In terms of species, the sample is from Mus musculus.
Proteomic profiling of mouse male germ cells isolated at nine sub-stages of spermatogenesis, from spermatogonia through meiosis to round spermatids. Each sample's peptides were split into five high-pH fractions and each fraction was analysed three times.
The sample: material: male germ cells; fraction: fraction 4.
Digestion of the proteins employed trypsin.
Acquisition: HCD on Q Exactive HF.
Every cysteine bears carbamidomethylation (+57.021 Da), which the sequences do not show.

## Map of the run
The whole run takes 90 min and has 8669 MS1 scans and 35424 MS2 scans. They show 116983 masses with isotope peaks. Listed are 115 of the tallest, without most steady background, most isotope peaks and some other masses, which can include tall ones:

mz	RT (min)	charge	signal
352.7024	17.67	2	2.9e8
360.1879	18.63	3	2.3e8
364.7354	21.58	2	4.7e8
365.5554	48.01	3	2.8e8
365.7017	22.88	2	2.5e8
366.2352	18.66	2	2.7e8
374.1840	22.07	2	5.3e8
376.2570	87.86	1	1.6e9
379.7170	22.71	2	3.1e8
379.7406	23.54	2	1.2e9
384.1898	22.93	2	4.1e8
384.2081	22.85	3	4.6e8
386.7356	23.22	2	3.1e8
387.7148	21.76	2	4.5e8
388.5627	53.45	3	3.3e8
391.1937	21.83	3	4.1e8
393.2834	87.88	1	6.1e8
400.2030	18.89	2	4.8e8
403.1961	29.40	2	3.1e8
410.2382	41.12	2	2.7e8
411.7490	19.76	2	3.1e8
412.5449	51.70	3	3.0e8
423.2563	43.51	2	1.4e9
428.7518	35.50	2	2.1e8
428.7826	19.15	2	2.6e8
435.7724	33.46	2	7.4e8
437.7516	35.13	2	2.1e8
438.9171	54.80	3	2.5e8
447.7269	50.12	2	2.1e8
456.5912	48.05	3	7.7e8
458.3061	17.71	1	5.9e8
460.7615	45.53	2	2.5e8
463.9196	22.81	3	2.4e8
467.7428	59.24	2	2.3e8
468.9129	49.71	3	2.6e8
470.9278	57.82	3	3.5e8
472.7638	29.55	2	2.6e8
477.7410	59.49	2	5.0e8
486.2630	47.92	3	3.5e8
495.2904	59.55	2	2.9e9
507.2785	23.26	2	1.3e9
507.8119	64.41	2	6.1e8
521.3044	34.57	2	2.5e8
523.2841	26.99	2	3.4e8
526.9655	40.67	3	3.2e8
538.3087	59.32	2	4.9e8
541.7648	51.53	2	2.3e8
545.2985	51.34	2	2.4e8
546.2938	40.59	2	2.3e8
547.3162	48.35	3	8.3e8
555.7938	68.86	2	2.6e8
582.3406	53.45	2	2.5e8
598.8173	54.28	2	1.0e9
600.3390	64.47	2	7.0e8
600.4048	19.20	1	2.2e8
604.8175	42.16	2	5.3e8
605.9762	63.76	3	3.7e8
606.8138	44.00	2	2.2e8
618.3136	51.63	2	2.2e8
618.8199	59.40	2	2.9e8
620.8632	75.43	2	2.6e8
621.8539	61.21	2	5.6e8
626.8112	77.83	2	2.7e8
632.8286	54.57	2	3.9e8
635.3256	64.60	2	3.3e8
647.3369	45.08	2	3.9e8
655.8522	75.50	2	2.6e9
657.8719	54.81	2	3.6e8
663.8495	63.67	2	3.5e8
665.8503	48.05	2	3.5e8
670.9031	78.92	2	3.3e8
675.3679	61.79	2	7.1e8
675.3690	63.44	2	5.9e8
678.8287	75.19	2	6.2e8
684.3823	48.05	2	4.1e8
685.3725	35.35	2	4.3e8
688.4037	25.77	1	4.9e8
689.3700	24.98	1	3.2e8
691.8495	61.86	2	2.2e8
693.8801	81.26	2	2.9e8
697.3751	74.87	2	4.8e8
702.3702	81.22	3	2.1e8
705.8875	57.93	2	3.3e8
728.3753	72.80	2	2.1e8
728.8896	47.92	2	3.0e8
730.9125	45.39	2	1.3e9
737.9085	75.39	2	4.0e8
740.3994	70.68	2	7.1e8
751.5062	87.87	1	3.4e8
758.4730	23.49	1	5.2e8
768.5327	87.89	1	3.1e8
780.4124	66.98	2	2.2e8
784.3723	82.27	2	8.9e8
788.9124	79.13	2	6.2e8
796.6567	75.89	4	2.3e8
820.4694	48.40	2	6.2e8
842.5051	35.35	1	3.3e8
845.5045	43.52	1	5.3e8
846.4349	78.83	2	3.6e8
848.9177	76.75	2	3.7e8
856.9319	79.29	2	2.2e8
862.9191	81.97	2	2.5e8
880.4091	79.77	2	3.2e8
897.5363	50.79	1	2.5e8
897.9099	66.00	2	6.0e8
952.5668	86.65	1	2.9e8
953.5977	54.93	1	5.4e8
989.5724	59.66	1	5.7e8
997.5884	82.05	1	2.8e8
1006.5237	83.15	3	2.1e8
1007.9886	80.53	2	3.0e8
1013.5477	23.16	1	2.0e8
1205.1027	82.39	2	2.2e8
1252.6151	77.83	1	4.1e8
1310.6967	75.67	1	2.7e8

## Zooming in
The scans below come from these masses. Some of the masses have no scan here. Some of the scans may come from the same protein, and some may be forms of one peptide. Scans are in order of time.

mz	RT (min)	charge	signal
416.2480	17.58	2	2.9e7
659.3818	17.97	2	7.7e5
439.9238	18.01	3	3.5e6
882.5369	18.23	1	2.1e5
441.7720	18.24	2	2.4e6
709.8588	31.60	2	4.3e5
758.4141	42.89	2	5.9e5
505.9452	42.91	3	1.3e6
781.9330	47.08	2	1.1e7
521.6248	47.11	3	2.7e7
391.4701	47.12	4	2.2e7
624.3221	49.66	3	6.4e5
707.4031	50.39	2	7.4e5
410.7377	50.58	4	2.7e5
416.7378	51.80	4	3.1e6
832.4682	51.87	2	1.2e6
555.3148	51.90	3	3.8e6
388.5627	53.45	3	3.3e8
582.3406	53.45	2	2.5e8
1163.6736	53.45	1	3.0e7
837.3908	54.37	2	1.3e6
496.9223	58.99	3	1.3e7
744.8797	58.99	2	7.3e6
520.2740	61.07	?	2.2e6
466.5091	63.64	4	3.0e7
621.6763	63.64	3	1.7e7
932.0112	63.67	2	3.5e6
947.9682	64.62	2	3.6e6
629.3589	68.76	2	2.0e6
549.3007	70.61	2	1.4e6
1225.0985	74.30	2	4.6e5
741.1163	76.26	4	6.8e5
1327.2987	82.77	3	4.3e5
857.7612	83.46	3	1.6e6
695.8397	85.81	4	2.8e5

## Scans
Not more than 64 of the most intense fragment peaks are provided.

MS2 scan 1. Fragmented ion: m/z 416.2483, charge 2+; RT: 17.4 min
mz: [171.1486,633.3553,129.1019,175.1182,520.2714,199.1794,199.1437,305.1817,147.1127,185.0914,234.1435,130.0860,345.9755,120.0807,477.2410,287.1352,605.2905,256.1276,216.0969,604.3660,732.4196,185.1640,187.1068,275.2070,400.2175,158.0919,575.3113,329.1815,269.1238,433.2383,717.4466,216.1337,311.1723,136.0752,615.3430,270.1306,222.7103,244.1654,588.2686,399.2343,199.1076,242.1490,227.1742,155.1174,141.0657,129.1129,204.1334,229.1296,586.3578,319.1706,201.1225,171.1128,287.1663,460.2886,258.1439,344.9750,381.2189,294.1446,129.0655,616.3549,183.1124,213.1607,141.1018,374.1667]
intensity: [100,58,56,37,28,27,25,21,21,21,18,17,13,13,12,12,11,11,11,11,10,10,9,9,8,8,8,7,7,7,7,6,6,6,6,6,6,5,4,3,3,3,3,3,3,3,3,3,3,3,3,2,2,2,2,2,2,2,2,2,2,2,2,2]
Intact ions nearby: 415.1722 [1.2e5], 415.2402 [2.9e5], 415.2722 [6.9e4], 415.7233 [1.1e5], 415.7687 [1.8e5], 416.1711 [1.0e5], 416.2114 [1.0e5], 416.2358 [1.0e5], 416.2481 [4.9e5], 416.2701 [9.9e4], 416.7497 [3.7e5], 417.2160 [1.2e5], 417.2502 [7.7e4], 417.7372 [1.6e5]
Ions assigned:
147.1127 y1 +K
234.1435 y2 +S
305.1817 y3 +A
433.2383 y4 +Q
520.2714 y5 +S
633.3553 y6 +L
732.4196 y7 +V
199.1437 b2 +VV
129.1019 y1-H2O
130.0860 y1-NH3
216.1337 y2-H2O
615.3430 y6-H2O
171.1486 a2
183.1124 internal LS-H2O
185.1640 internal VL-CO
201.1225 internal LS
213.1607 internal VL
216.0969 internal SQ
269.1238 internal SQA-H2O
287.1352 internal SQA
311.1723 internal LSQ-H2O
329.1815 internal LSQ
374.1667 internal SQAS
400.2175 internal LSQA
Top hit: VVLSQASK (prob. 0.99)

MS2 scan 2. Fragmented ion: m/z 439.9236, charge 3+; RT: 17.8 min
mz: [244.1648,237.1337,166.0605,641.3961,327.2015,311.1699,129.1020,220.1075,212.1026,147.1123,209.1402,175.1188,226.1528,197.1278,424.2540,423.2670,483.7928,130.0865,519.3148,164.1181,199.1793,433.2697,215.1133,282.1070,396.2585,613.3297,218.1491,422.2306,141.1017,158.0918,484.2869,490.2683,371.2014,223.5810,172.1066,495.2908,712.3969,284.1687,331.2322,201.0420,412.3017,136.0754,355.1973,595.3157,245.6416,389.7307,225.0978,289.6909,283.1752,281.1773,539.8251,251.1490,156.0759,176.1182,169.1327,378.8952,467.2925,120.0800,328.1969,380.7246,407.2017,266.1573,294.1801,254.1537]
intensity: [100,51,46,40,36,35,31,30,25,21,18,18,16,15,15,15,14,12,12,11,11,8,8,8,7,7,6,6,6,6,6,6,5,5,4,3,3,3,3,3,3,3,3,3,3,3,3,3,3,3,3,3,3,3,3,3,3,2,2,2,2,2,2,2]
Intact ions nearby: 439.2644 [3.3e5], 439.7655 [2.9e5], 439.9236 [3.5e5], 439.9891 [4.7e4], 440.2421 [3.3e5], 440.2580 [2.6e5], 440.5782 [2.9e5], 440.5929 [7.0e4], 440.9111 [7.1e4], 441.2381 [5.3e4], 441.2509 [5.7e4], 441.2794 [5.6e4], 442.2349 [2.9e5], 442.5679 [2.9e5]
Ions assigned:
147.1123 y1 +K
284.1687 y2 +H
371.2014 y3 +S
484.2869 y4 +L
613.3297 y5 +E
712.3969 y6 +V
254.1537 b4 2+
129.1020 y1-H2O
130.0865 y1-NH3
595.3157 y5-H2O
490.2683 b4-NH3
245.6416 b4-NH3 2+
Top hit: KLHQVVELSHK (prob. 0.90)

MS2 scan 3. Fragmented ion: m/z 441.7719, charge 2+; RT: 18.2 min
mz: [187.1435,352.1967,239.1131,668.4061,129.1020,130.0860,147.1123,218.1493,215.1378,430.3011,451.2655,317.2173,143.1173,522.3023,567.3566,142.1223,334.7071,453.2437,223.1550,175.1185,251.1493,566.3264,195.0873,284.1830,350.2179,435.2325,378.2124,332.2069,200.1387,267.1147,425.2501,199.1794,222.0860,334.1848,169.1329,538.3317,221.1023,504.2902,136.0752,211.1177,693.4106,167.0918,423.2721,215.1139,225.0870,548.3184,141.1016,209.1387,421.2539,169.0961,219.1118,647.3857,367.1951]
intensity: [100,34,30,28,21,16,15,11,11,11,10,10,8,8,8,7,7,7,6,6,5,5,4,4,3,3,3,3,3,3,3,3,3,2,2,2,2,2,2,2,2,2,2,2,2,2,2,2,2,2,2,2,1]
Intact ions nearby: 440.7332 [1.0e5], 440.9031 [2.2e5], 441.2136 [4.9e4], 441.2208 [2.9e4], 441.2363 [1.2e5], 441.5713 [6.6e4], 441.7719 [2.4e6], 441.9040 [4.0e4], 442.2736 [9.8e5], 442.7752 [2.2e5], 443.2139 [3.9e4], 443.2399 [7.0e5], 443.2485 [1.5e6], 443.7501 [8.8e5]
Ions assigned:
147.1123 y1 +K
218.1493 y2 +A
317.2173 y3 +V
430.3011 y4 +I
567.3566 y5 +H
284.1830 y5 2+
668.4061 y6 +T
334.7071 y6 2+
215.1378 b2 +TI
453.2437 b4 +TH
566.3264 b5 +I
129.1020 y1-H2O
130.0860 y1-NH3
200.1387 y2-H2O
435.2325 b4-H2O
548.3184 b5-H2O
647.3857 b6-H2O
187.1435 a2
425.2501 a4
538.3317 a5
211.1177 internal TH-CO
221.1023 internal TH-H2O
223.1550 internal HI-CO
239.1131 internal TH
251.1493 internal HI
334.1848 internal ITH-H2O
350.2179 internal HIV
352.1967 internal ITH
421.2539 internal HIVA
451.2655 internal THIV
Top hit: TITHIVAK (prob. 0.99)

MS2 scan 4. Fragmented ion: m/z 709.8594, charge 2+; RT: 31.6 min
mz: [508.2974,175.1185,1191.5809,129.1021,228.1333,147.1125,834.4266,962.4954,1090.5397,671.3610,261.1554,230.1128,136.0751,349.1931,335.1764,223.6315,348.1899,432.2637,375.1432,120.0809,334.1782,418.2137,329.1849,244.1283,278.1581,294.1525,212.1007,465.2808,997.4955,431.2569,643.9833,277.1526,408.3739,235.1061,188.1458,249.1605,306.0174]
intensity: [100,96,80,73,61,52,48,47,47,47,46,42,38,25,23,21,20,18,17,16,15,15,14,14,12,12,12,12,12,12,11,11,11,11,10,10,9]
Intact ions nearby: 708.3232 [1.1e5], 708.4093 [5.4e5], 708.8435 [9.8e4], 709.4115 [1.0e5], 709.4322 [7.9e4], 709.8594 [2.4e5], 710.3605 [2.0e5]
Ions assigned:
175.1185 y1 +R
508.2974 y4 +PHV
671.3610 y5 +Y
834.4266 y6 +Y
1090.5397 y8 +QQ
1191.5809 y9 +T
228.1333 b2 +VQ
329.1849 b3 +T
212.1007 internal QT-H2O
230.1128 internal QT
136.0751 imm(Y)
Top hit: VQTQQYYPHVR (prob. 0.99)

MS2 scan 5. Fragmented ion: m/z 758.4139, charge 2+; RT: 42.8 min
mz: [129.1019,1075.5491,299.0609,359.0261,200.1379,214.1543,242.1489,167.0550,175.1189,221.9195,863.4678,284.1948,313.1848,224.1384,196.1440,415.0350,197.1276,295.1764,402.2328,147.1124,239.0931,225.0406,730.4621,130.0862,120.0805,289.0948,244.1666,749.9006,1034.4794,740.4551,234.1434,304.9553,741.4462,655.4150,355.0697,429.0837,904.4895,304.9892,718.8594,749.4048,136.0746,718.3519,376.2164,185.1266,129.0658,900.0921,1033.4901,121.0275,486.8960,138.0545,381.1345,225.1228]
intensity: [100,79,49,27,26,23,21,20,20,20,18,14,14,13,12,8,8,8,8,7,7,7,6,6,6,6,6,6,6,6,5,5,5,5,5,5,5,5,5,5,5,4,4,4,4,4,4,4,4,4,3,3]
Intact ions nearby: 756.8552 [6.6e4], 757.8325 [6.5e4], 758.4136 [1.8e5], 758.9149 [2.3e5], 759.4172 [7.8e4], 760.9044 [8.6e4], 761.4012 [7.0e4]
Ions assigned:
175.1189 y1 +R
863.4678 y7
1075.5491 y9 +PD
242.1489 b2 +QL
313.1848 b3 +A
224.1384 b2-H2O
225.1228 b2-NH3
295.1764 b3-H2O
214.1543 a2
749.4048 precursor-H2O 2+
749.9006 precursor-NH3 2+
120.0805 imm(F)
Top hit: QLAKPDNTLFVNR (prob. 0.90)

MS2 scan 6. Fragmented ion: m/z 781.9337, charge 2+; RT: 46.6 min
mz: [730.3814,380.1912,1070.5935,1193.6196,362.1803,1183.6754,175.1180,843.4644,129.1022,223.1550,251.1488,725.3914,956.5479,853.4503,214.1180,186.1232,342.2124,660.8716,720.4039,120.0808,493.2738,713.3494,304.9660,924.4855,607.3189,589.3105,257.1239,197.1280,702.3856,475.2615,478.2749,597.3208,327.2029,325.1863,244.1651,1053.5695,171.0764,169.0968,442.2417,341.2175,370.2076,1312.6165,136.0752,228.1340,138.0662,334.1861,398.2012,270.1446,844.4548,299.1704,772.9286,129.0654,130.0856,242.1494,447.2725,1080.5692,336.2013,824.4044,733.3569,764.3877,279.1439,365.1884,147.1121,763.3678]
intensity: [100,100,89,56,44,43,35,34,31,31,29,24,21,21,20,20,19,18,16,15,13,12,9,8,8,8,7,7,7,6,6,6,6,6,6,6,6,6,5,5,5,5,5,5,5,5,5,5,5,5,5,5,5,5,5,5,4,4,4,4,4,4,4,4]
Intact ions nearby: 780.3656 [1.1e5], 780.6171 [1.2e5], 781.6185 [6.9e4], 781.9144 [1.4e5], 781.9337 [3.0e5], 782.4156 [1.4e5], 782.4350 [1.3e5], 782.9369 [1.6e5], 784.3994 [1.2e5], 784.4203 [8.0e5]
Ions assigned:
175.1180 y1 +R
730.3814 y6
843.4644 y7 +I
956.5479 y8 +L
1070.5935 y9 +N
1183.6754 y10 +I
660.8716 y11 2+ +H
380.1912 b3 +ELH
493.2738 b4 +I
607.3189 b5 +N
720.4039 b6 +L
713.3494 y6-NH3
1053.5695 y9-NH3
362.1803 b3-H2O
475.2615 b4-H2O
589.3105 b5-H2O
702.3856 b6-H2O
772.9286 precursor-H2O 2+
223.1550 internal LH-CO
228.1340 internal IN
251.1488 internal LH
341.2175 internal INL
478.2749 internal LHIN
Top hit: ELHINLIPSKQDR (prob. 0.99)

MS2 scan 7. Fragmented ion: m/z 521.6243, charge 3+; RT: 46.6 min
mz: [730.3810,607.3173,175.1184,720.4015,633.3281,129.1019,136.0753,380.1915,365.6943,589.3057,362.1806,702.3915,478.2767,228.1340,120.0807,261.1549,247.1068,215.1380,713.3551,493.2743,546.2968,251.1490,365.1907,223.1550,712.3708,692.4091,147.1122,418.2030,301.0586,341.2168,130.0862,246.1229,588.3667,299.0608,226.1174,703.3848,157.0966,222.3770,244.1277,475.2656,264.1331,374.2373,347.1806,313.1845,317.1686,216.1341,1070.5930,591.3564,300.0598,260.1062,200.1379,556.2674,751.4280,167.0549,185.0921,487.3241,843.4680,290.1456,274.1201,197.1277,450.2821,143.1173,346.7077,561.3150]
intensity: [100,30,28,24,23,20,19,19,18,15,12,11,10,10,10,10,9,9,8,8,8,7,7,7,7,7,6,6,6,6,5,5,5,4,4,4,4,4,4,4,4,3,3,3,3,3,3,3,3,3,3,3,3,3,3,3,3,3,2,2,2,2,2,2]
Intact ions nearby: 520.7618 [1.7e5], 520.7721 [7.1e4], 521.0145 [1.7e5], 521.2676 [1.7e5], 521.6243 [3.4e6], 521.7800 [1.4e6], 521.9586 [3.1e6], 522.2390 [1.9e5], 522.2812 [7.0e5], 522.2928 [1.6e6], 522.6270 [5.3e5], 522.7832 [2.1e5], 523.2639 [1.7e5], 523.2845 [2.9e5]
The same neutral mass as scan 6, at another charge and at about the same time. Recurring here: scan 6's b3, b4, b5, b6, y1, y6, y7 and y9.
Ions assigned:
175.1184 y1 +R
290.1456 y2 +D
418.2030 y3 +Q
546.2968 y4 +K
633.3281 y5 +S
317.1686 y5 2+
730.3810 y6 +P
365.6943 y6 2+
843.4680 y7 +I
1070.5930 y9 +NL
380.1915 b3 +ELH
493.2743 b4 +I
607.3173 b5 +N
720.4015 b6 +L
712.3708 y6-H2O
713.3551 y6-NH3
362.1806 b3-H2O
475.2656 b4-H2O
589.3057 b5-H2O
702.3915 b6-H2O
215.1380 a2
692.4091 a6
157.0966 internal PS-CO
185.0921 internal PS
200.1379 internal IN-CO
216.1341 internal SK
223.1550 internal LH-CO
228.1340 internal IN
251.1490 internal LH
313.1845 internal PSK
341.2168 internal INL
365.1907 internal HIN
478.2767 internal LHIN
556.2674 internal PSKQD
Top hit: ELHINLIPSKQDR (prob. 0.99)
Looks chimeric with: QYYTLLNK (2+, m/z 521.78): y1 147.1122, y2 261.1549, y3 374.2373, y4 487.3241, y5 588.3667, y6 751.4280

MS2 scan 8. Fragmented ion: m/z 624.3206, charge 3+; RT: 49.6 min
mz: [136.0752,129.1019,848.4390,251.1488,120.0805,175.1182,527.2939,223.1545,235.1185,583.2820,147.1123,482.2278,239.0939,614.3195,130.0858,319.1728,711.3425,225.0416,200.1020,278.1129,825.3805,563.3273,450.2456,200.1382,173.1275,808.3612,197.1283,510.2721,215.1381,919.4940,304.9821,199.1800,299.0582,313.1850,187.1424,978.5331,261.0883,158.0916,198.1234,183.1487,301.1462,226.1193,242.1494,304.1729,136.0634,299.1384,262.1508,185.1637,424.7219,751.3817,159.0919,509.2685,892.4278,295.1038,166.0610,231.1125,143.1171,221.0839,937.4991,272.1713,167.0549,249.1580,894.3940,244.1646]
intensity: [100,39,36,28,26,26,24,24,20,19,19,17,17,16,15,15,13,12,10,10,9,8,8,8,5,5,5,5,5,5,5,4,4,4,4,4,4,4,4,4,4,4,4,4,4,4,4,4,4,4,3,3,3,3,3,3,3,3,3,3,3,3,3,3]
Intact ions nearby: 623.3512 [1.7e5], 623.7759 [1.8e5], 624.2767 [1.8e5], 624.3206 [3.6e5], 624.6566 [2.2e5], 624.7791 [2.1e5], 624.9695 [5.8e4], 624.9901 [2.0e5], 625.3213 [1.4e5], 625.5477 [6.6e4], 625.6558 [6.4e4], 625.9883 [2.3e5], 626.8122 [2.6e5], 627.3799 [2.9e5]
Ions assigned:
175.1182 y1 +R
527.2939 y5
614.3195 y6 +S
751.3817 y7 +H
848.4390 y8 +P
424.7219 y8 2+
251.1488 b2 +HL
450.2456 b4 +AQ
563.3273 b5 +I
158.0916 y1-NH3
510.2721 y5-NH3
304.1729 b3-H2O
892.4278 b8-H2O
223.1545 a2
313.1850 internal LAQ
Top hit: HLAQIMESIPHSPGPTR (prob. 0.99)

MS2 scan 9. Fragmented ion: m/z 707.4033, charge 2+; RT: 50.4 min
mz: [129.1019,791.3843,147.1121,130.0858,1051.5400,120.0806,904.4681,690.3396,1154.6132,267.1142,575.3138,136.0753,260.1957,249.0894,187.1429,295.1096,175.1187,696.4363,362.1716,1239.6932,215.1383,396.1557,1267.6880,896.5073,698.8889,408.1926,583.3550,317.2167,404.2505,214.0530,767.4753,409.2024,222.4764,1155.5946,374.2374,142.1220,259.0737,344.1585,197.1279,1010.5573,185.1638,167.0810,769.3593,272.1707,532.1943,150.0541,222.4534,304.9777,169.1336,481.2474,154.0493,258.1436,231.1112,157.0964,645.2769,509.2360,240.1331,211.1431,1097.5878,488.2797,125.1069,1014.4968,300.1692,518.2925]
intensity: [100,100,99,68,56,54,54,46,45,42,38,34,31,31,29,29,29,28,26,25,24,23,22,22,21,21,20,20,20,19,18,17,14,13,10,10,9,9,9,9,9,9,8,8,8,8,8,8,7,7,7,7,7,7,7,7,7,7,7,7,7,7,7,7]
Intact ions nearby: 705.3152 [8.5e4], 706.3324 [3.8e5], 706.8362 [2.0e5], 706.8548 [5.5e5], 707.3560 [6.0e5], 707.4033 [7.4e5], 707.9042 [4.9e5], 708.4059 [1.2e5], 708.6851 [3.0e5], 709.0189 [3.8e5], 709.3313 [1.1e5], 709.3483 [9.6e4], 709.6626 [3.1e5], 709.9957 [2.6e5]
Ions assigned:
147.1121 y1 +K
260.1957 y2 +L
317.2167 y3 +G
404.2505 y4 +S
518.2925 y5 +N
583.3550 b5
696.4363 b6 +L
767.4753 b7 +A
896.5073 b8 +E
1010.5573 b9 +N
1097.5878 b10 +S
1154.6132 b11 +G
1267.6880 b12 +L
129.1019 y1-H2O
130.0858 y1-NH3
1239.6932 y12-H2O
698.8889 precursor-NH3 2+
240.1331 internal SGL-H2O
258.1436 internal SGL
Top hit: RLEALLAENSGLK (prob. 0.99)
Looks chimeric with: LTM[+15.9949]FLTDSNNIK (2+, m/z 706.85): b2 215.1383, b3 362.1716, y3 374.2374, y4 488.2797, y5 575.3138, y6 690.3396, y7 791.3843, y8 904.4681, y9 1051.5400

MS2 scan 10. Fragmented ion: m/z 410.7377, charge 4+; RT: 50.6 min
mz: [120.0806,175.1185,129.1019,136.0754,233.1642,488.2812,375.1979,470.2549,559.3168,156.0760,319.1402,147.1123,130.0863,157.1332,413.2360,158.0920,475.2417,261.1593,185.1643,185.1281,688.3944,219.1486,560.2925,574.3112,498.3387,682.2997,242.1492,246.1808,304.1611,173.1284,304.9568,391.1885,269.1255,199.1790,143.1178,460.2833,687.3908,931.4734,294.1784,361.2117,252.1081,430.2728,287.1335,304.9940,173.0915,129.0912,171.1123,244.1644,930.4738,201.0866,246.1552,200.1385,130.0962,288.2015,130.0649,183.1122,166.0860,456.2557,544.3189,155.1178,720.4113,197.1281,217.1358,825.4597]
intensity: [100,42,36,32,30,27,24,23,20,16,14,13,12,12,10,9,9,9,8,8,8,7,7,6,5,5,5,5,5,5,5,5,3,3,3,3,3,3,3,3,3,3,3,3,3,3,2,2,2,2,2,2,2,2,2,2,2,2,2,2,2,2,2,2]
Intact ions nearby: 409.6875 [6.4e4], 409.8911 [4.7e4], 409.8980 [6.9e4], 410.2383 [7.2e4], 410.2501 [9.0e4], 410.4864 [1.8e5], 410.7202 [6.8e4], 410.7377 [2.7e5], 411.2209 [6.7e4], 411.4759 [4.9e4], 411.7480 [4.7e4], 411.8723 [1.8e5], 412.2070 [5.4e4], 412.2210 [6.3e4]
Ions assigned:
175.1185 y1 +R
304.1611 y2 +E
375.1979 y3 +A
488.2812 y4 +L
294.1784 y5 2+ +V
200.1385 b2 +KA
688.3944 b6
825.4597 b7 +H
413.2360 b7 2+
470.2549 b8 2+ +N
158.0920 y1-NH3
287.1335 y2-NH3
183.1122 b2-NH3
157.1332 internal LA-CO
173.0915 internal AE-CO
185.1281 internal LA
201.0866 internal AE
233.1642 internal FL-CO
252.1081 internal HN
261.1593 internal FL
120.0806 imm(F)
Top hit: KAFLVEHNLVLAER as its M+1 isotope (prob. 0.99)

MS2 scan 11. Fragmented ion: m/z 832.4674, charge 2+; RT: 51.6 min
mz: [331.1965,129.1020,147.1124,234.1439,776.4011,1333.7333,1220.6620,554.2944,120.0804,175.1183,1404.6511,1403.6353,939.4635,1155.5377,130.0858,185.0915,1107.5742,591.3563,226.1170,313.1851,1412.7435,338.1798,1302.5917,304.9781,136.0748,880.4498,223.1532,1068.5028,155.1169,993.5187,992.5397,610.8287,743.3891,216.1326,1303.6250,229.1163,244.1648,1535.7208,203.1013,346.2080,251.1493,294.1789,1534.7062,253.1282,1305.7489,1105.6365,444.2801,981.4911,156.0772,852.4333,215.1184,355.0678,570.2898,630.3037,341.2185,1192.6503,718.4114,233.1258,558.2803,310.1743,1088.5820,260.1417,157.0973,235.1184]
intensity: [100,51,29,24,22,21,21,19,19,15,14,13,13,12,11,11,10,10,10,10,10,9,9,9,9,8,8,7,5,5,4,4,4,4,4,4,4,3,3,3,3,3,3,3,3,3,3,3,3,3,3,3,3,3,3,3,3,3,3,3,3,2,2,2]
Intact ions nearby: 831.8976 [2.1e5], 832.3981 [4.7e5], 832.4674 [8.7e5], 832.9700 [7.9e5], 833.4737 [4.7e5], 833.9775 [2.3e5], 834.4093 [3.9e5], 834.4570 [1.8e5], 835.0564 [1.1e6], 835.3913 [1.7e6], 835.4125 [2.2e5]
Ions assigned:
147.1124 y1 +K
234.1439 y2 +S
331.1965 y3 +P
444.2801 y4 +I
718.4114 y13 2+
229.1163 b2 +LD
630.3037 b6
743.3891 b7 +L
880.4498 b8 +H
993.5187 b9 +I
1107.5742 b10 +N
554.2944 b10 2+
1220.6620 b11 +L
610.8287 b11 2+
1333.7333 b12 +I
129.1020 y1-H2O
130.0858 y1-NH3
216.1326 y2-H2O
313.1851 y3-H2O
1305.7489 a12
157.0973 internal PS-CO
185.0915 internal PS
223.1532 internal LH-CO
251.1493 internal LH
341.2185 internal INL
Top hit: LDSGKELHINLIPSK (prob. 0.99)

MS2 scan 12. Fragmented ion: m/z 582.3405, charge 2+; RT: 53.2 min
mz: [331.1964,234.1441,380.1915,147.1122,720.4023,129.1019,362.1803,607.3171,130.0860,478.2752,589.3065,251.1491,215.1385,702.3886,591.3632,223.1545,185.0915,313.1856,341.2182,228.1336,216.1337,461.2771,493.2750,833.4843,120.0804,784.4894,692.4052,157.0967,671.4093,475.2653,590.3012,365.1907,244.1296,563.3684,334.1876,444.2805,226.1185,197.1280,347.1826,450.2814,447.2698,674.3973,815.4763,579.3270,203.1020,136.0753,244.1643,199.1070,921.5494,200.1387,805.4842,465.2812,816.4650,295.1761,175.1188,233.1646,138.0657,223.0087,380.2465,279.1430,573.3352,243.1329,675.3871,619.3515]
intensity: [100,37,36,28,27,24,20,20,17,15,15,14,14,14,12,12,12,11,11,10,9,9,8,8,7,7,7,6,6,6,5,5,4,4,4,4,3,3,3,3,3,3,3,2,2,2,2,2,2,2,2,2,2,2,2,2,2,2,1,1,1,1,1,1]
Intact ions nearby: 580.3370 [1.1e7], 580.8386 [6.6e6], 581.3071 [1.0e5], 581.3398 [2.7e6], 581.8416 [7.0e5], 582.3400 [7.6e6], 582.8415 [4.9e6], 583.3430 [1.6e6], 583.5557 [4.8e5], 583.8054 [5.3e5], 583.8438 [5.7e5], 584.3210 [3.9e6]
Relative to scan 7, the neutral mass is about 399.18 Da lighter. The peaks in common include scan 7's b3, b4, b5 and b6. Shifted by that mass: scan 7's y4 to 147.1122 (y1 here), y5 to 234.1441 (y2 here), y6 to 331.1964 (y3 here), y7 to 444.2805 (y4 here), y9 to 671.4093 (y6 here).
Ions assigned:
147.1122 y1 +K
234.1441 y2 +S
331.1964 y3 +P
444.2805 y4 +I
671.4093 y6 +NL
784.4894 y7 +I
921.5494 y8 +H
461.2771 y8 2+
243.1329 b2 +EL
380.1915 b3 +H
493.2750 b4 +I
607.3171 b5 +N
720.4023 b6 +L
833.4843 b7 +I
129.1019 y1-H2O
130.0860 y1-NH3
216.1337 y2-H2O
313.1856 y3-H2O
362.1803 b3-H2O
475.2653 b4-H2O
589.3065 b5-H2O
702.3886 b6-H2O
815.4763 b7-H2O
816.4650 b7-NH3
215.1385 a2
465.2812 a4
579.3270 a5
692.4052 a6
805.4842 a7
573.3352 precursor-H2O 2+
157.0967 internal PS-CO
185.0915 internal PS
200.1387 internal IN-CO
223.1545 internal LH-CO
228.1336 internal IN
251.1491 internal LH
341.2182 internal INL
365.1907 internal HIN
478.2752 internal LHIN
Top hit: ELHINLIPSK (prob. 0.99)

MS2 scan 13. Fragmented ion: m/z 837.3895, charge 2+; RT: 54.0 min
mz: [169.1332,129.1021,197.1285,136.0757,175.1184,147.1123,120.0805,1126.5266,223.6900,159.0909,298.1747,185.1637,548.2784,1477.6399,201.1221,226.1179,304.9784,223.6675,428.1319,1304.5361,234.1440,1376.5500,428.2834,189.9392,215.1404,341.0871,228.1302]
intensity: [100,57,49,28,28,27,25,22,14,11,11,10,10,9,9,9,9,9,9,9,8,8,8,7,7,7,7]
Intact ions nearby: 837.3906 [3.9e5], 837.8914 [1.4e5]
Ions assigned:
147.1123 y1 +K
234.1440 y2 +S
1477.6399 y12
197.1285 b2 +PV
298.1747 b3 +T
548.2784 b5 +SY
1126.5266 b10
129.1021 y1-H2O
169.1332 a2
201.1221 internal VT
120.0805 imm(F)
136.0757 imm(Y)
159.0909 imm(W)
Top hit: PVTSYSNTFEWQSK (prob. 0.90)

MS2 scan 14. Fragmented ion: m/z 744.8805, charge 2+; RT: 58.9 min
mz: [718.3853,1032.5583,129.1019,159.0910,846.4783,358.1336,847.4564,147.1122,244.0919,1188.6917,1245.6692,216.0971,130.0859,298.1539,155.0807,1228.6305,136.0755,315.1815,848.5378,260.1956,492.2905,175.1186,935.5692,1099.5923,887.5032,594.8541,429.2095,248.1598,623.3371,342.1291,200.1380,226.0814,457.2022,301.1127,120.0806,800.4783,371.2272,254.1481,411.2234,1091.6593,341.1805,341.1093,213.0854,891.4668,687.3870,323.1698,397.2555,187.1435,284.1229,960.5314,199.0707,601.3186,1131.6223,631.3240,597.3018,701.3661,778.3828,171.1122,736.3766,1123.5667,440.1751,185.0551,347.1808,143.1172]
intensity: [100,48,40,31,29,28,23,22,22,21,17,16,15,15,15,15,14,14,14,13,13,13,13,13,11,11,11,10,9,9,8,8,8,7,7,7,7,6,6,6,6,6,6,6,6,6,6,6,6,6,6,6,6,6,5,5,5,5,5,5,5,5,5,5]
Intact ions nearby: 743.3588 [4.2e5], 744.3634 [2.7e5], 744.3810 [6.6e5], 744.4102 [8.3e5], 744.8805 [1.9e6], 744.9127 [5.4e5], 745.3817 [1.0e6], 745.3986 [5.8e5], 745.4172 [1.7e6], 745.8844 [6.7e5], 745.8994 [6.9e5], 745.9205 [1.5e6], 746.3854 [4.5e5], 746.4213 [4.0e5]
Ions assigned:
175.1186 y1 +R
492.2905 y4 +GLF
718.3853 y6 +PE
846.4783 y7 +K
1032.5583 y8 +W
1131.6223 y9 +V
1245.6692 y11 +GG
623.3371 y11 2+
244.0919 b2 +NE
301.1127 b3 +G
358.1336 b4 +G
457.2022 b5 +V
1228.6305 y11-NH3
226.0814 b2-H2O
341.1093 b4-NH3
440.1751 b5-NH3
216.0971 a2
429.2095 a5
143.1172 internal GL-CO
171.1122 internal GL
284.1229 internal PEG
315.1815 internal WK
120.0806 imm(F)
159.0910 imm(W)
Top hit: NEGGVWKPEGLFR (prob. 0.99)

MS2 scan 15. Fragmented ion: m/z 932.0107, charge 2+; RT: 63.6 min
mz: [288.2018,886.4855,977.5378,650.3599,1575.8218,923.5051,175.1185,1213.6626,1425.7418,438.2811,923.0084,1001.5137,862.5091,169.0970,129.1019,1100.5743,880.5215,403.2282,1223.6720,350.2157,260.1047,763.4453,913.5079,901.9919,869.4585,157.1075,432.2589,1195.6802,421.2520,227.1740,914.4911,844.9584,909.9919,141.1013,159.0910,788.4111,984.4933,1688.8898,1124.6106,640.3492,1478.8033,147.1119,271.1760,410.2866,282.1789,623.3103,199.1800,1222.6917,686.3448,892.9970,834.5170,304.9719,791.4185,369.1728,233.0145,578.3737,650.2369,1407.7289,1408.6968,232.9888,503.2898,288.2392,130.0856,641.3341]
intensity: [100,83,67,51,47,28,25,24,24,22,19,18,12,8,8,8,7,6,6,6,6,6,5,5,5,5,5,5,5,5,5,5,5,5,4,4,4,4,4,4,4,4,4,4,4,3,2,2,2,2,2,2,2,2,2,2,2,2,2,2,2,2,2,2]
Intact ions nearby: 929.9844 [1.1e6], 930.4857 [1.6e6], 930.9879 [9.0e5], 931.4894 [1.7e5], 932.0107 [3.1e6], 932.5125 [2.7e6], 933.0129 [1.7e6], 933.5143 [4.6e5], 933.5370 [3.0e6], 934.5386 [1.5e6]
Ions assigned:
175.1185 y1 +R
288.2018 y2 +L
503.2898 y4 +TN
640.3492 y5 +H
886.4855 y7 +FV
1001.5137 y8 +N[+0.9840]
1100.5743 y9 +V
1213.6626 y10 +I
1425.7418 y12 +PD
791.4185 y13 2+ +R
169.0970 b2 +AP
282.1789 b3 +I
438.2811 b4 +R
650.3599 b6 +PD
763.4453 b7 +I
862.5091 b8 +V
977.5378 b9 +N[+0.9840]
1124.6106 b10 +F
1223.6720 b11 +V
1575.8218 b14 +HTN
788.4111 b14 2+
1688.8898 b15 +L
844.9584 b15 2+
157.1075 y1-H2O
271.1760 y2-NH3
869.4585 y7-NH3
984.4933 y8-NH3
1407.7289 y12-H2O
421.2520 b4-NH3
141.1013 a2
410.2866 a4
834.5170 a8
1195.6802 a11
923.0084 precursor-H2O 2+
923.5051 precursor-NH3 2+
Top hit: APIRPDIVN[+0.9840]FVHTNLR (prob. 0.99)

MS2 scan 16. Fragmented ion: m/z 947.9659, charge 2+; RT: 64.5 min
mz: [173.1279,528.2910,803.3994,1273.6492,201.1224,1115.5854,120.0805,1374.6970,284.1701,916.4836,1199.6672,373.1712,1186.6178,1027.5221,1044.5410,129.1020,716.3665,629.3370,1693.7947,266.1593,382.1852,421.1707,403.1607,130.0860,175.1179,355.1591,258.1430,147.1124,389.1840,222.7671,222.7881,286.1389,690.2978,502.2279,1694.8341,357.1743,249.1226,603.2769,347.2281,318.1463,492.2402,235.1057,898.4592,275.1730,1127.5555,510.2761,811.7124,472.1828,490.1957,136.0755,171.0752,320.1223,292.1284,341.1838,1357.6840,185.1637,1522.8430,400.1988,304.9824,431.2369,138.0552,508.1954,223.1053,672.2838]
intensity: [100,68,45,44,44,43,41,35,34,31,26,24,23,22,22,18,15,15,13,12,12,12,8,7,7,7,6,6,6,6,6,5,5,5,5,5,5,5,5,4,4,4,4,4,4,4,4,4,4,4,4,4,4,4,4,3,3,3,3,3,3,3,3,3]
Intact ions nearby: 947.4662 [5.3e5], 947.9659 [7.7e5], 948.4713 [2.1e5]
Ions assigned:
147.1124 y1 +K
284.1701 y2 +H
431.2369 y3 +F
528.2910 y4 +P
629.3370 y5 +T
716.3665 y6 +S
803.3994 y7 +S
916.4836 y8 +L
1044.5410 y9 +Q
1115.5854 y10 +A
1186.6178 y11 +A
1273.6492 y12 +S
1374.6970 y13 +T
1693.7947 y16 +GDF
201.1224 b2 +SI
258.1430 b3 +G
373.1712 b4 +D
129.1020 y1-H2O
130.0860 y1-NH3
266.1593 y2-H2O
510.2761 y4-H2O
1027.5221 y9-NH3
1357.6840 y13-NH3
355.1591 b4-H2O
502.2279 b5-H2O
603.2769 b6-H2O
690.2978 b7-H2O
173.1279 a2
249.1226 internal FT
286.1389 internal IGD
320.1223 internal GDF
382.1852 internal PFH
421.1707 internal GDFT
120.0805 imm(F)
Top hit: SIGDFTSAAQLSSTPFHK as its M+1 isotope (prob. 0.99)

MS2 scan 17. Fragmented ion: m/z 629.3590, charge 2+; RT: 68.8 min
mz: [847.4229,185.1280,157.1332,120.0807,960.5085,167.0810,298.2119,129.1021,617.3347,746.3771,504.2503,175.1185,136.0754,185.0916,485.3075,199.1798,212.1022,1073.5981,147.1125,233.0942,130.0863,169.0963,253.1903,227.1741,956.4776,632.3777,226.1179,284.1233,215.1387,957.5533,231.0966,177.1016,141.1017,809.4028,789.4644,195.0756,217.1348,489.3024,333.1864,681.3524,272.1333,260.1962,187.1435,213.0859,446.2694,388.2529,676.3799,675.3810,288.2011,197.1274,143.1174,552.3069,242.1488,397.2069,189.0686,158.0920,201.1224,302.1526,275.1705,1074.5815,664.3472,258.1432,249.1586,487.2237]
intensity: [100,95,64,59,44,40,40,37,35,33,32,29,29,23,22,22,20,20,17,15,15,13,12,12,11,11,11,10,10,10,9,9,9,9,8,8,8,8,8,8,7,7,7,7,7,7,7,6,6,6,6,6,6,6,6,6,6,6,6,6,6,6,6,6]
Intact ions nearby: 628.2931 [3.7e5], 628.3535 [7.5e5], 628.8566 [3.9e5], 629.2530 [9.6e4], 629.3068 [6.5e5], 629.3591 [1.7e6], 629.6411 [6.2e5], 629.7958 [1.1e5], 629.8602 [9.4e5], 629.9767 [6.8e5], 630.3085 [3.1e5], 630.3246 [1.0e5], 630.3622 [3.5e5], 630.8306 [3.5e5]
Ions assigned:
175.1185 y1 +R
504.2503 y4 +SQN
617.3347 y5 +L
746.3771 y6 +E
847.4229 y7 +T
960.5085 y8 +L
1073.5981 y9 +L
185.1280 b2 +LA
298.2119 b3 +L
158.0920 y1-NH3
272.1333 y2-NH3
487.2237 y4-NH3
157.1332 a2
187.1435 internal LT-CO
197.1274 internal LT-H2O
199.1798 internal LL-CO
201.1224 internal LS
213.0859 internal TE-H2O
215.1387 internal LT
227.1741 internal LL
231.0966 internal TE
Top hit: LALLTELSQNR (prob. 0.99)

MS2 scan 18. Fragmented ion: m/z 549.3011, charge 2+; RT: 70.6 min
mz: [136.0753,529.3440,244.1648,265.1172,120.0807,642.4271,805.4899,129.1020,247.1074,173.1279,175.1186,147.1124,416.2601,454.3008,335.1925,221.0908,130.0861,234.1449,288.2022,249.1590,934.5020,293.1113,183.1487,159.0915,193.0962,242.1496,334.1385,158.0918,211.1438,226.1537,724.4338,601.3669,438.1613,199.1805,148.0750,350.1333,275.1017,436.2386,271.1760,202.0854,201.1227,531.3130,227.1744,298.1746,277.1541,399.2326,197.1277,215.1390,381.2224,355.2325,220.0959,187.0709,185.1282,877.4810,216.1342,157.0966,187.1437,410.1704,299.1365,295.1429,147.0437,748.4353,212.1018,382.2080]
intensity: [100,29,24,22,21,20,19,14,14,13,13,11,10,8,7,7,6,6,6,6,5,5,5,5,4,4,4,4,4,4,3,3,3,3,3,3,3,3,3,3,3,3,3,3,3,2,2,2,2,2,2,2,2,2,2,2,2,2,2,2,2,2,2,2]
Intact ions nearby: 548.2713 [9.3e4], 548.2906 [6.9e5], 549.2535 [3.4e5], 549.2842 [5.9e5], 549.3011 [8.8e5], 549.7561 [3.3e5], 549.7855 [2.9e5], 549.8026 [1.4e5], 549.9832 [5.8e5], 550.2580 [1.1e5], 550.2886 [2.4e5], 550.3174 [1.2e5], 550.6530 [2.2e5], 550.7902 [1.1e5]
Ions assigned:
175.1186 y1 +R
288.2022 y2 +L
416.2601 y3 +Q
529.3440 y4 +L
642.4271 y5 +L
805.4899 y6 +Y
293.1113 b2 +EY
158.0918 y1-NH3
271.1760 y2-NH3
399.2326 y3-NH3
275.1017 b2-H2O
438.1613 b3-H2O
265.1172 a2
199.1805 internal LL-CO
227.1744 internal LL
242.1496 internal LQ
249.1590 internal YL-CO
277.1541 internal YL
355.2325 internal LLQ
136.0753 imm(Y)
Top hit: EYYLLQLR (prob. 0.99)

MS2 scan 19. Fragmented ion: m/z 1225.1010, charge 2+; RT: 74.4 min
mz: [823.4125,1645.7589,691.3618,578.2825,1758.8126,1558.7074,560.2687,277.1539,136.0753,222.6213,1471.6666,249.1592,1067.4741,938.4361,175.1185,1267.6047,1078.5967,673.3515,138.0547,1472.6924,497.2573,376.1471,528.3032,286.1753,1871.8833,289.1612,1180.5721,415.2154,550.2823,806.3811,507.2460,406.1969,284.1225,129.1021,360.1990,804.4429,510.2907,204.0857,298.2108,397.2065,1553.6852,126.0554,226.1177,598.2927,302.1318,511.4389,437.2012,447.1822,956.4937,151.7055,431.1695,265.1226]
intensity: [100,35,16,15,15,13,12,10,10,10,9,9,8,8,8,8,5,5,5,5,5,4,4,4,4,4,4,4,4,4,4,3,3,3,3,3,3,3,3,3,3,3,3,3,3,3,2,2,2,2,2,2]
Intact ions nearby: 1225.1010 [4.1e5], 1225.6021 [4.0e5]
Ions assigned:
175.1185 y1 +R
289.1612 y2 +N
360.1990 y3 +A
497.2573 y4 +H
823.4125 y7 +PQT
938.4361 y8 +D
1067.4741 y9 +E
1180.5721 y10 +L
1267.6047 y11 +S
1471.6666 y13 +GF
1558.7074 y14 +S
1645.7589 y15 +S
1758.8126 y16 +L
277.1539 b2 +LY
406.1969 b3 +E
507.2460 b4 +T
578.2825 b5 +A
691.3618 b6 +L
804.4429 b7 +L
806.3811 y7-NH3
560.2687 b5-H2O
673.3515 b6-H2O
249.1592 a2
550.2823 a5
226.1177 internal PQ
284.1225 internal ETA-H2O
286.1753 internal TAL
298.2108 internal ALL
302.1318 internal ETA
415.2154 internal ETAL
136.0753 imm(Y)
Top hit: LYETALLSSGFSLEDPQTHANR (prob. 0.99)

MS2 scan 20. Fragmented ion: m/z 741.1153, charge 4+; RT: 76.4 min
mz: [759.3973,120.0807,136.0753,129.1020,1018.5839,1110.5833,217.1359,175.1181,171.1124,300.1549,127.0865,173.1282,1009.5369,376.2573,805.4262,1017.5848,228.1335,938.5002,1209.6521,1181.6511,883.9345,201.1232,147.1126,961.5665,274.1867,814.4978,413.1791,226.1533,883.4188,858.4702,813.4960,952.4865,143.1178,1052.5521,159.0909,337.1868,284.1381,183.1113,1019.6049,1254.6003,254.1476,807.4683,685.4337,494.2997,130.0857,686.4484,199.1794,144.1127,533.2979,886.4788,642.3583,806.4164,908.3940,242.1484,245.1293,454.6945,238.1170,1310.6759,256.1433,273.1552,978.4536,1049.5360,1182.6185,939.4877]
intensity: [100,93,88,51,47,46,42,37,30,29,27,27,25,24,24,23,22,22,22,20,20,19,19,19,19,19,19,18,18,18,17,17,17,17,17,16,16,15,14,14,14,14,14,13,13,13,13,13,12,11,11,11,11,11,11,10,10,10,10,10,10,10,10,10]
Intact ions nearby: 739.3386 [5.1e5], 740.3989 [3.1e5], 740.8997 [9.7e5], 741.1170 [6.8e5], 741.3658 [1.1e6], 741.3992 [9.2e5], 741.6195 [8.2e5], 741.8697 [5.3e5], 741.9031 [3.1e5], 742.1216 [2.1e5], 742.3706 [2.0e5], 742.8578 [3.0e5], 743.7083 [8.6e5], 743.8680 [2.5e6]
Ions assigned:
175.1181 y1 +R
533.2979 y5
759.3973 y7 +PE
858.4702 y8 +V
1052.5521 y10 +GH
1254.6003 y12 +SD
883.4188 y16 2+
245.1293 b2 +ML
886.4788 b8
1049.5360 b9 +Y
217.1359 a2
254.1476 internal PGV
413.1791 internal PWE
642.3583 internal PKPGVY
120.0807 imm(F)
136.0753 imm(Y)
159.0909 imm(W)
Top hit: MLPKPGVYYFPWEVSDGHVPEGSTLR (prob. 0.90)

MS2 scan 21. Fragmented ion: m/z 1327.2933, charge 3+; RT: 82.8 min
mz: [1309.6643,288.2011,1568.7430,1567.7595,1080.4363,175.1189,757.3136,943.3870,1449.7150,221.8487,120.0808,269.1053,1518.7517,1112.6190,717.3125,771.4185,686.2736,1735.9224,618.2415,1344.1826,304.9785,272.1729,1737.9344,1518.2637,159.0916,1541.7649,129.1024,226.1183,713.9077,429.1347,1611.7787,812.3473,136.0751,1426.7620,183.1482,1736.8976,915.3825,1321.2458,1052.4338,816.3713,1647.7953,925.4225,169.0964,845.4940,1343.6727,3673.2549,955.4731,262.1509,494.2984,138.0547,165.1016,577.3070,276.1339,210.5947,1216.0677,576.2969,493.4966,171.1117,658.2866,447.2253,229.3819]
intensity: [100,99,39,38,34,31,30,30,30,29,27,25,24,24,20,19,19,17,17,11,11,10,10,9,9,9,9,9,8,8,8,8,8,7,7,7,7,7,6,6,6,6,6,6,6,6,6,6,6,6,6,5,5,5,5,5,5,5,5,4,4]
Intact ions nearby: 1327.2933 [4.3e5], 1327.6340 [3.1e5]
Ions assigned:
175.1189 y1 +R
288.2011 y2 +L
713.9077 y11 2+
771.4185 y12 2+ +D
1343.6727 y23 2+
1449.7150 y25 2+ +PD
1518.2637 y26 2+ +H
269.1053 b2 +MH
429.1347 b3 +C
686.2736 b6 +SGL
757.3136 b7 +A
943.3870 b8 +W
1080.4363 b9 +H
159.0916 imm(W)
1344.1826 y23 2+ isotope
Top hit: MHCSGLAWHPDVATQMVLASEDDRLPVIQMWDLR as its M+2 isotope (prob. 0.60); else MHCSGLAWHPDVATQ[+0.9840]MVLASEDDRLPVIQMWDLR as its M+1 isotope (prob. 0.30)
Deamidation and a 13C precursor both add about 1 Da.

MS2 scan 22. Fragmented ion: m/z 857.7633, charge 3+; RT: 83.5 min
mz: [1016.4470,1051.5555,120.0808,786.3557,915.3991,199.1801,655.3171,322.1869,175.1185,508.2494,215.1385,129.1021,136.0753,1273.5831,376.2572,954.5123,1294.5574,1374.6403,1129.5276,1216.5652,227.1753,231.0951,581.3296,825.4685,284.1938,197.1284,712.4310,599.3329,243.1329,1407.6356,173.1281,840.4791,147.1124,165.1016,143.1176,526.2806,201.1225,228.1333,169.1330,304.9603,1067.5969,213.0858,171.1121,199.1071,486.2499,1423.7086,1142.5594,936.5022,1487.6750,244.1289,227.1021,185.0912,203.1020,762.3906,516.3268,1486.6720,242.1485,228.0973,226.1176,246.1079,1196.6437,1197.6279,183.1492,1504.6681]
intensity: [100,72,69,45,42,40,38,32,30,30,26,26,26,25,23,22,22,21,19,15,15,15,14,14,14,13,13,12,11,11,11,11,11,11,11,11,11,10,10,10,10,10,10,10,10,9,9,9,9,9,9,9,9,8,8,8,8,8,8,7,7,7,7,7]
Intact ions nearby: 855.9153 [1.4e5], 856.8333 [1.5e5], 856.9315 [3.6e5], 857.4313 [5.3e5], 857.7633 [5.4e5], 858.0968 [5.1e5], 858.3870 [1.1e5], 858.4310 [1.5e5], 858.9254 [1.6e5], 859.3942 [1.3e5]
Ions assigned:
175.1185 y1 +R
322.1869 y2 +F
226.1176 y3 2+ +E
508.2494 y4 +G
655.3171 y5 +F
786.3557 y6 +M
915.3991 y7 +E
1016.4470 y8 +T
1129.5276 y9 +I
1216.5652 y10 +S
1273.5831 y11 +G
1374.6403 y12 +T
243.1329 b2 +EL
486.2499 b4 +DK
599.3329 b5 +L
840.4791 b7 +LQ
954.5123 b9 +GG
1067.5969 b10 +I
1196.6437 b11 +E
581.3296 b5-H2O
936.5022 b9-H2O
215.1385 a2
143.1176 internal GI-CO
171.1121 internal GI
173.1281 internal SI-CO
199.1801 internal LL-CO
201.1225 internal SI
203.1020 internal ET-CO
213.0858 internal ET-H2O
227.1753 internal LL
228.0973 internal TGS-H2O
228.1333 internal GGI
231.0951 internal ET
242.1485 internal LQ
244.1289 internal DK
246.1079 internal TGS
120.0808 imm(F)
Top hit: ELDKLLQGGIETGSITEMFGEFR as its M+1 isotope (prob. 0.90)

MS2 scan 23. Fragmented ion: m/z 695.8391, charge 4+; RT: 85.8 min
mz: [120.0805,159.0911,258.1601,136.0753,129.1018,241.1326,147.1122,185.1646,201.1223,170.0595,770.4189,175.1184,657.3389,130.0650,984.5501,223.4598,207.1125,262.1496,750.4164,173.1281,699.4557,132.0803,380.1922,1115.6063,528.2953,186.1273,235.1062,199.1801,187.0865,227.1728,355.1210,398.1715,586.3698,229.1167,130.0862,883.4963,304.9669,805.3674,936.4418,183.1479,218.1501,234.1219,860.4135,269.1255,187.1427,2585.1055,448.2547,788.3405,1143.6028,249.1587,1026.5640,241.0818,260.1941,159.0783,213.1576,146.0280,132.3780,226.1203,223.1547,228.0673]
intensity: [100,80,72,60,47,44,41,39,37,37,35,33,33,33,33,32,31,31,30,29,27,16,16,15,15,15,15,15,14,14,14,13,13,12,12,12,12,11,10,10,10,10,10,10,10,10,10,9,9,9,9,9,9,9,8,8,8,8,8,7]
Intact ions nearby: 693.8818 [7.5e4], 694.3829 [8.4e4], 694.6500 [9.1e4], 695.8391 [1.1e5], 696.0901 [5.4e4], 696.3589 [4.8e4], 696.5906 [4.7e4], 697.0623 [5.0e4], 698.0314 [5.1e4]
Ions assigned:
147.1122 y1 +K
528.2953 y4 +HLM
657.3389 y5 +E
770.4189 y6 +L
883.4963 y7 +L
984.5501 y8 +T
1115.6063 y9 +M
129.1018 y1-H2O
130.0862 y1-NH3
258.1601 a2
380.1922 internal LEH
120.0805 imm(F)
136.0753 imm(Y)
159.0911 imm(W)
Top hit: WVEENFPDNKEYLMTLLEHLMK as its M+1 isotope (prob. 0.90)

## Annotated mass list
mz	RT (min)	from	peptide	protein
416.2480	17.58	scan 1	VVLSQASK	Sec31a
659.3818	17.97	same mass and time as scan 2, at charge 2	KLHQVVELSHK	Bub1
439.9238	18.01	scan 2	KLHQVVELSHK	Bub1
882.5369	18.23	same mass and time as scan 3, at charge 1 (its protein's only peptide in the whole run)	TITHIVAK	Shcbp1l (rests on one peptide)
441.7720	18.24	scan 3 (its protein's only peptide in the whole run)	TITHIVAK	Shcbp1l (rests on one peptide)
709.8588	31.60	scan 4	VQTQQYYPHVR	a variant or close relative of Sec31a
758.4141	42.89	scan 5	QLAKPDNTLFVNR	Vps8
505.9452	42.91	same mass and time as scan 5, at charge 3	QLAKPDNTLFVNR	Vps8
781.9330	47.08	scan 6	ELHINLIPSKQDR	Hsp90aa1
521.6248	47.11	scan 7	ELHINLIPSKQDR	Hsp90aa1
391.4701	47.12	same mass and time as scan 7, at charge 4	ELHINLIPSKQDR	Hsp90aa1
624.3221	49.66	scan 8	HLAQIMESIPHSPGPTR	Qpctl
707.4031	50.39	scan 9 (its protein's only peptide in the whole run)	RLEALLAENSGLK	Atf6b (rests on one peptide)
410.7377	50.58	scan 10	KAFLVEHNLVLAER as its M+1 isotope	Kdm3a
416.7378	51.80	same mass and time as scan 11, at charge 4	LDSGKELHINLIPSK	Hsp90aa1
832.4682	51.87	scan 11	LDSGKELHINLIPSK	Hsp90aa1
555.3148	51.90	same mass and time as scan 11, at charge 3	LDSGKELHINLIPSK	Hsp90aa1
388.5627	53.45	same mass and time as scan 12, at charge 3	ELHINLIPSK	Hsp90aa1
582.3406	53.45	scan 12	ELHINLIPSK	Hsp90aa1
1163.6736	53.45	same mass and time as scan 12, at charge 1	ELHINLIPSK	Hsp90aa1
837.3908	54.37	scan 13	PVTSYSNTFEWQSK	Bub1
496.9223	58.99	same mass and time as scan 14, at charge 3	NEGGVWKPEGLFR	Bub1
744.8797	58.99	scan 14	NEGGVWKPEGLFR	Bub1
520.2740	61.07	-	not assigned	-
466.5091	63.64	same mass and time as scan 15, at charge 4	APIRPDIVN[+0.9840]FVHTNLR	Rpl4
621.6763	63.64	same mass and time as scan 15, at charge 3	APIRPDIVN[+0.9840]FVHTNLR	Rpl4
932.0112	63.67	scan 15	APIRPDIVN[+0.9840]FVHTNLR	Rpl4
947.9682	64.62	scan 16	SIGDFTSAAQLSSTPFHK as its M+1 isotope	Bub1
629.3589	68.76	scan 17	LALLTELSQNR	Vps8
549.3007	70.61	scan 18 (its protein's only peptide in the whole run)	EYYLLQLR	Igbp1b (rests on one peptide)
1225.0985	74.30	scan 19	LYETALLSSGFSLEDPQTHANR	Hsp90aa1
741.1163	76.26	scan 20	MLPKPGVYYFPWEVSDGHVPEGSTLR	Ten1
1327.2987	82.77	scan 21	MHCSGLAWHPDVATQMVLASEDDRLPVIQMWDLR as its M+2 isotope (uncertain)	Sec31a
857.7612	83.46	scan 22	ELDKLLQGGIETGSITEMFGEFR as its M+1 isotope	-
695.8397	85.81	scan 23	WVEENFPDNKEYLMTLLEHLMK as its M+1 isotope	Bub1

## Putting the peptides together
- Scans 1, 4 and 21: 3 peptides of Protein transport protein Sec31A (Sec31a, Q3UPL0) or of its close relatives.
- Scans 2, 13, 14, 16 and 23: 5 peptides of Mitotic checkpoint serine/threonine-protein kinase BUB1 (Bub1, O08901). These scans cover residues 33-54, 298-308, 582-599, 731-744 and 981-993 of its 1058 residues.
- Scans 5 and 17: 2 peptides of Vacuolar protein sorting-associated protein 8 homolog (Vps8, Q0P5W1). These scans cover residues 839-851 and 1379-1389 of its 1427 residues.
- Scans 6, 7, 11, 12 and 19: 4 peptides of Heat shock protein HSP 90-alpha (Hsp90aa1, P07901). These scans cover residues 70-87 and 667-688 of its 733 residues.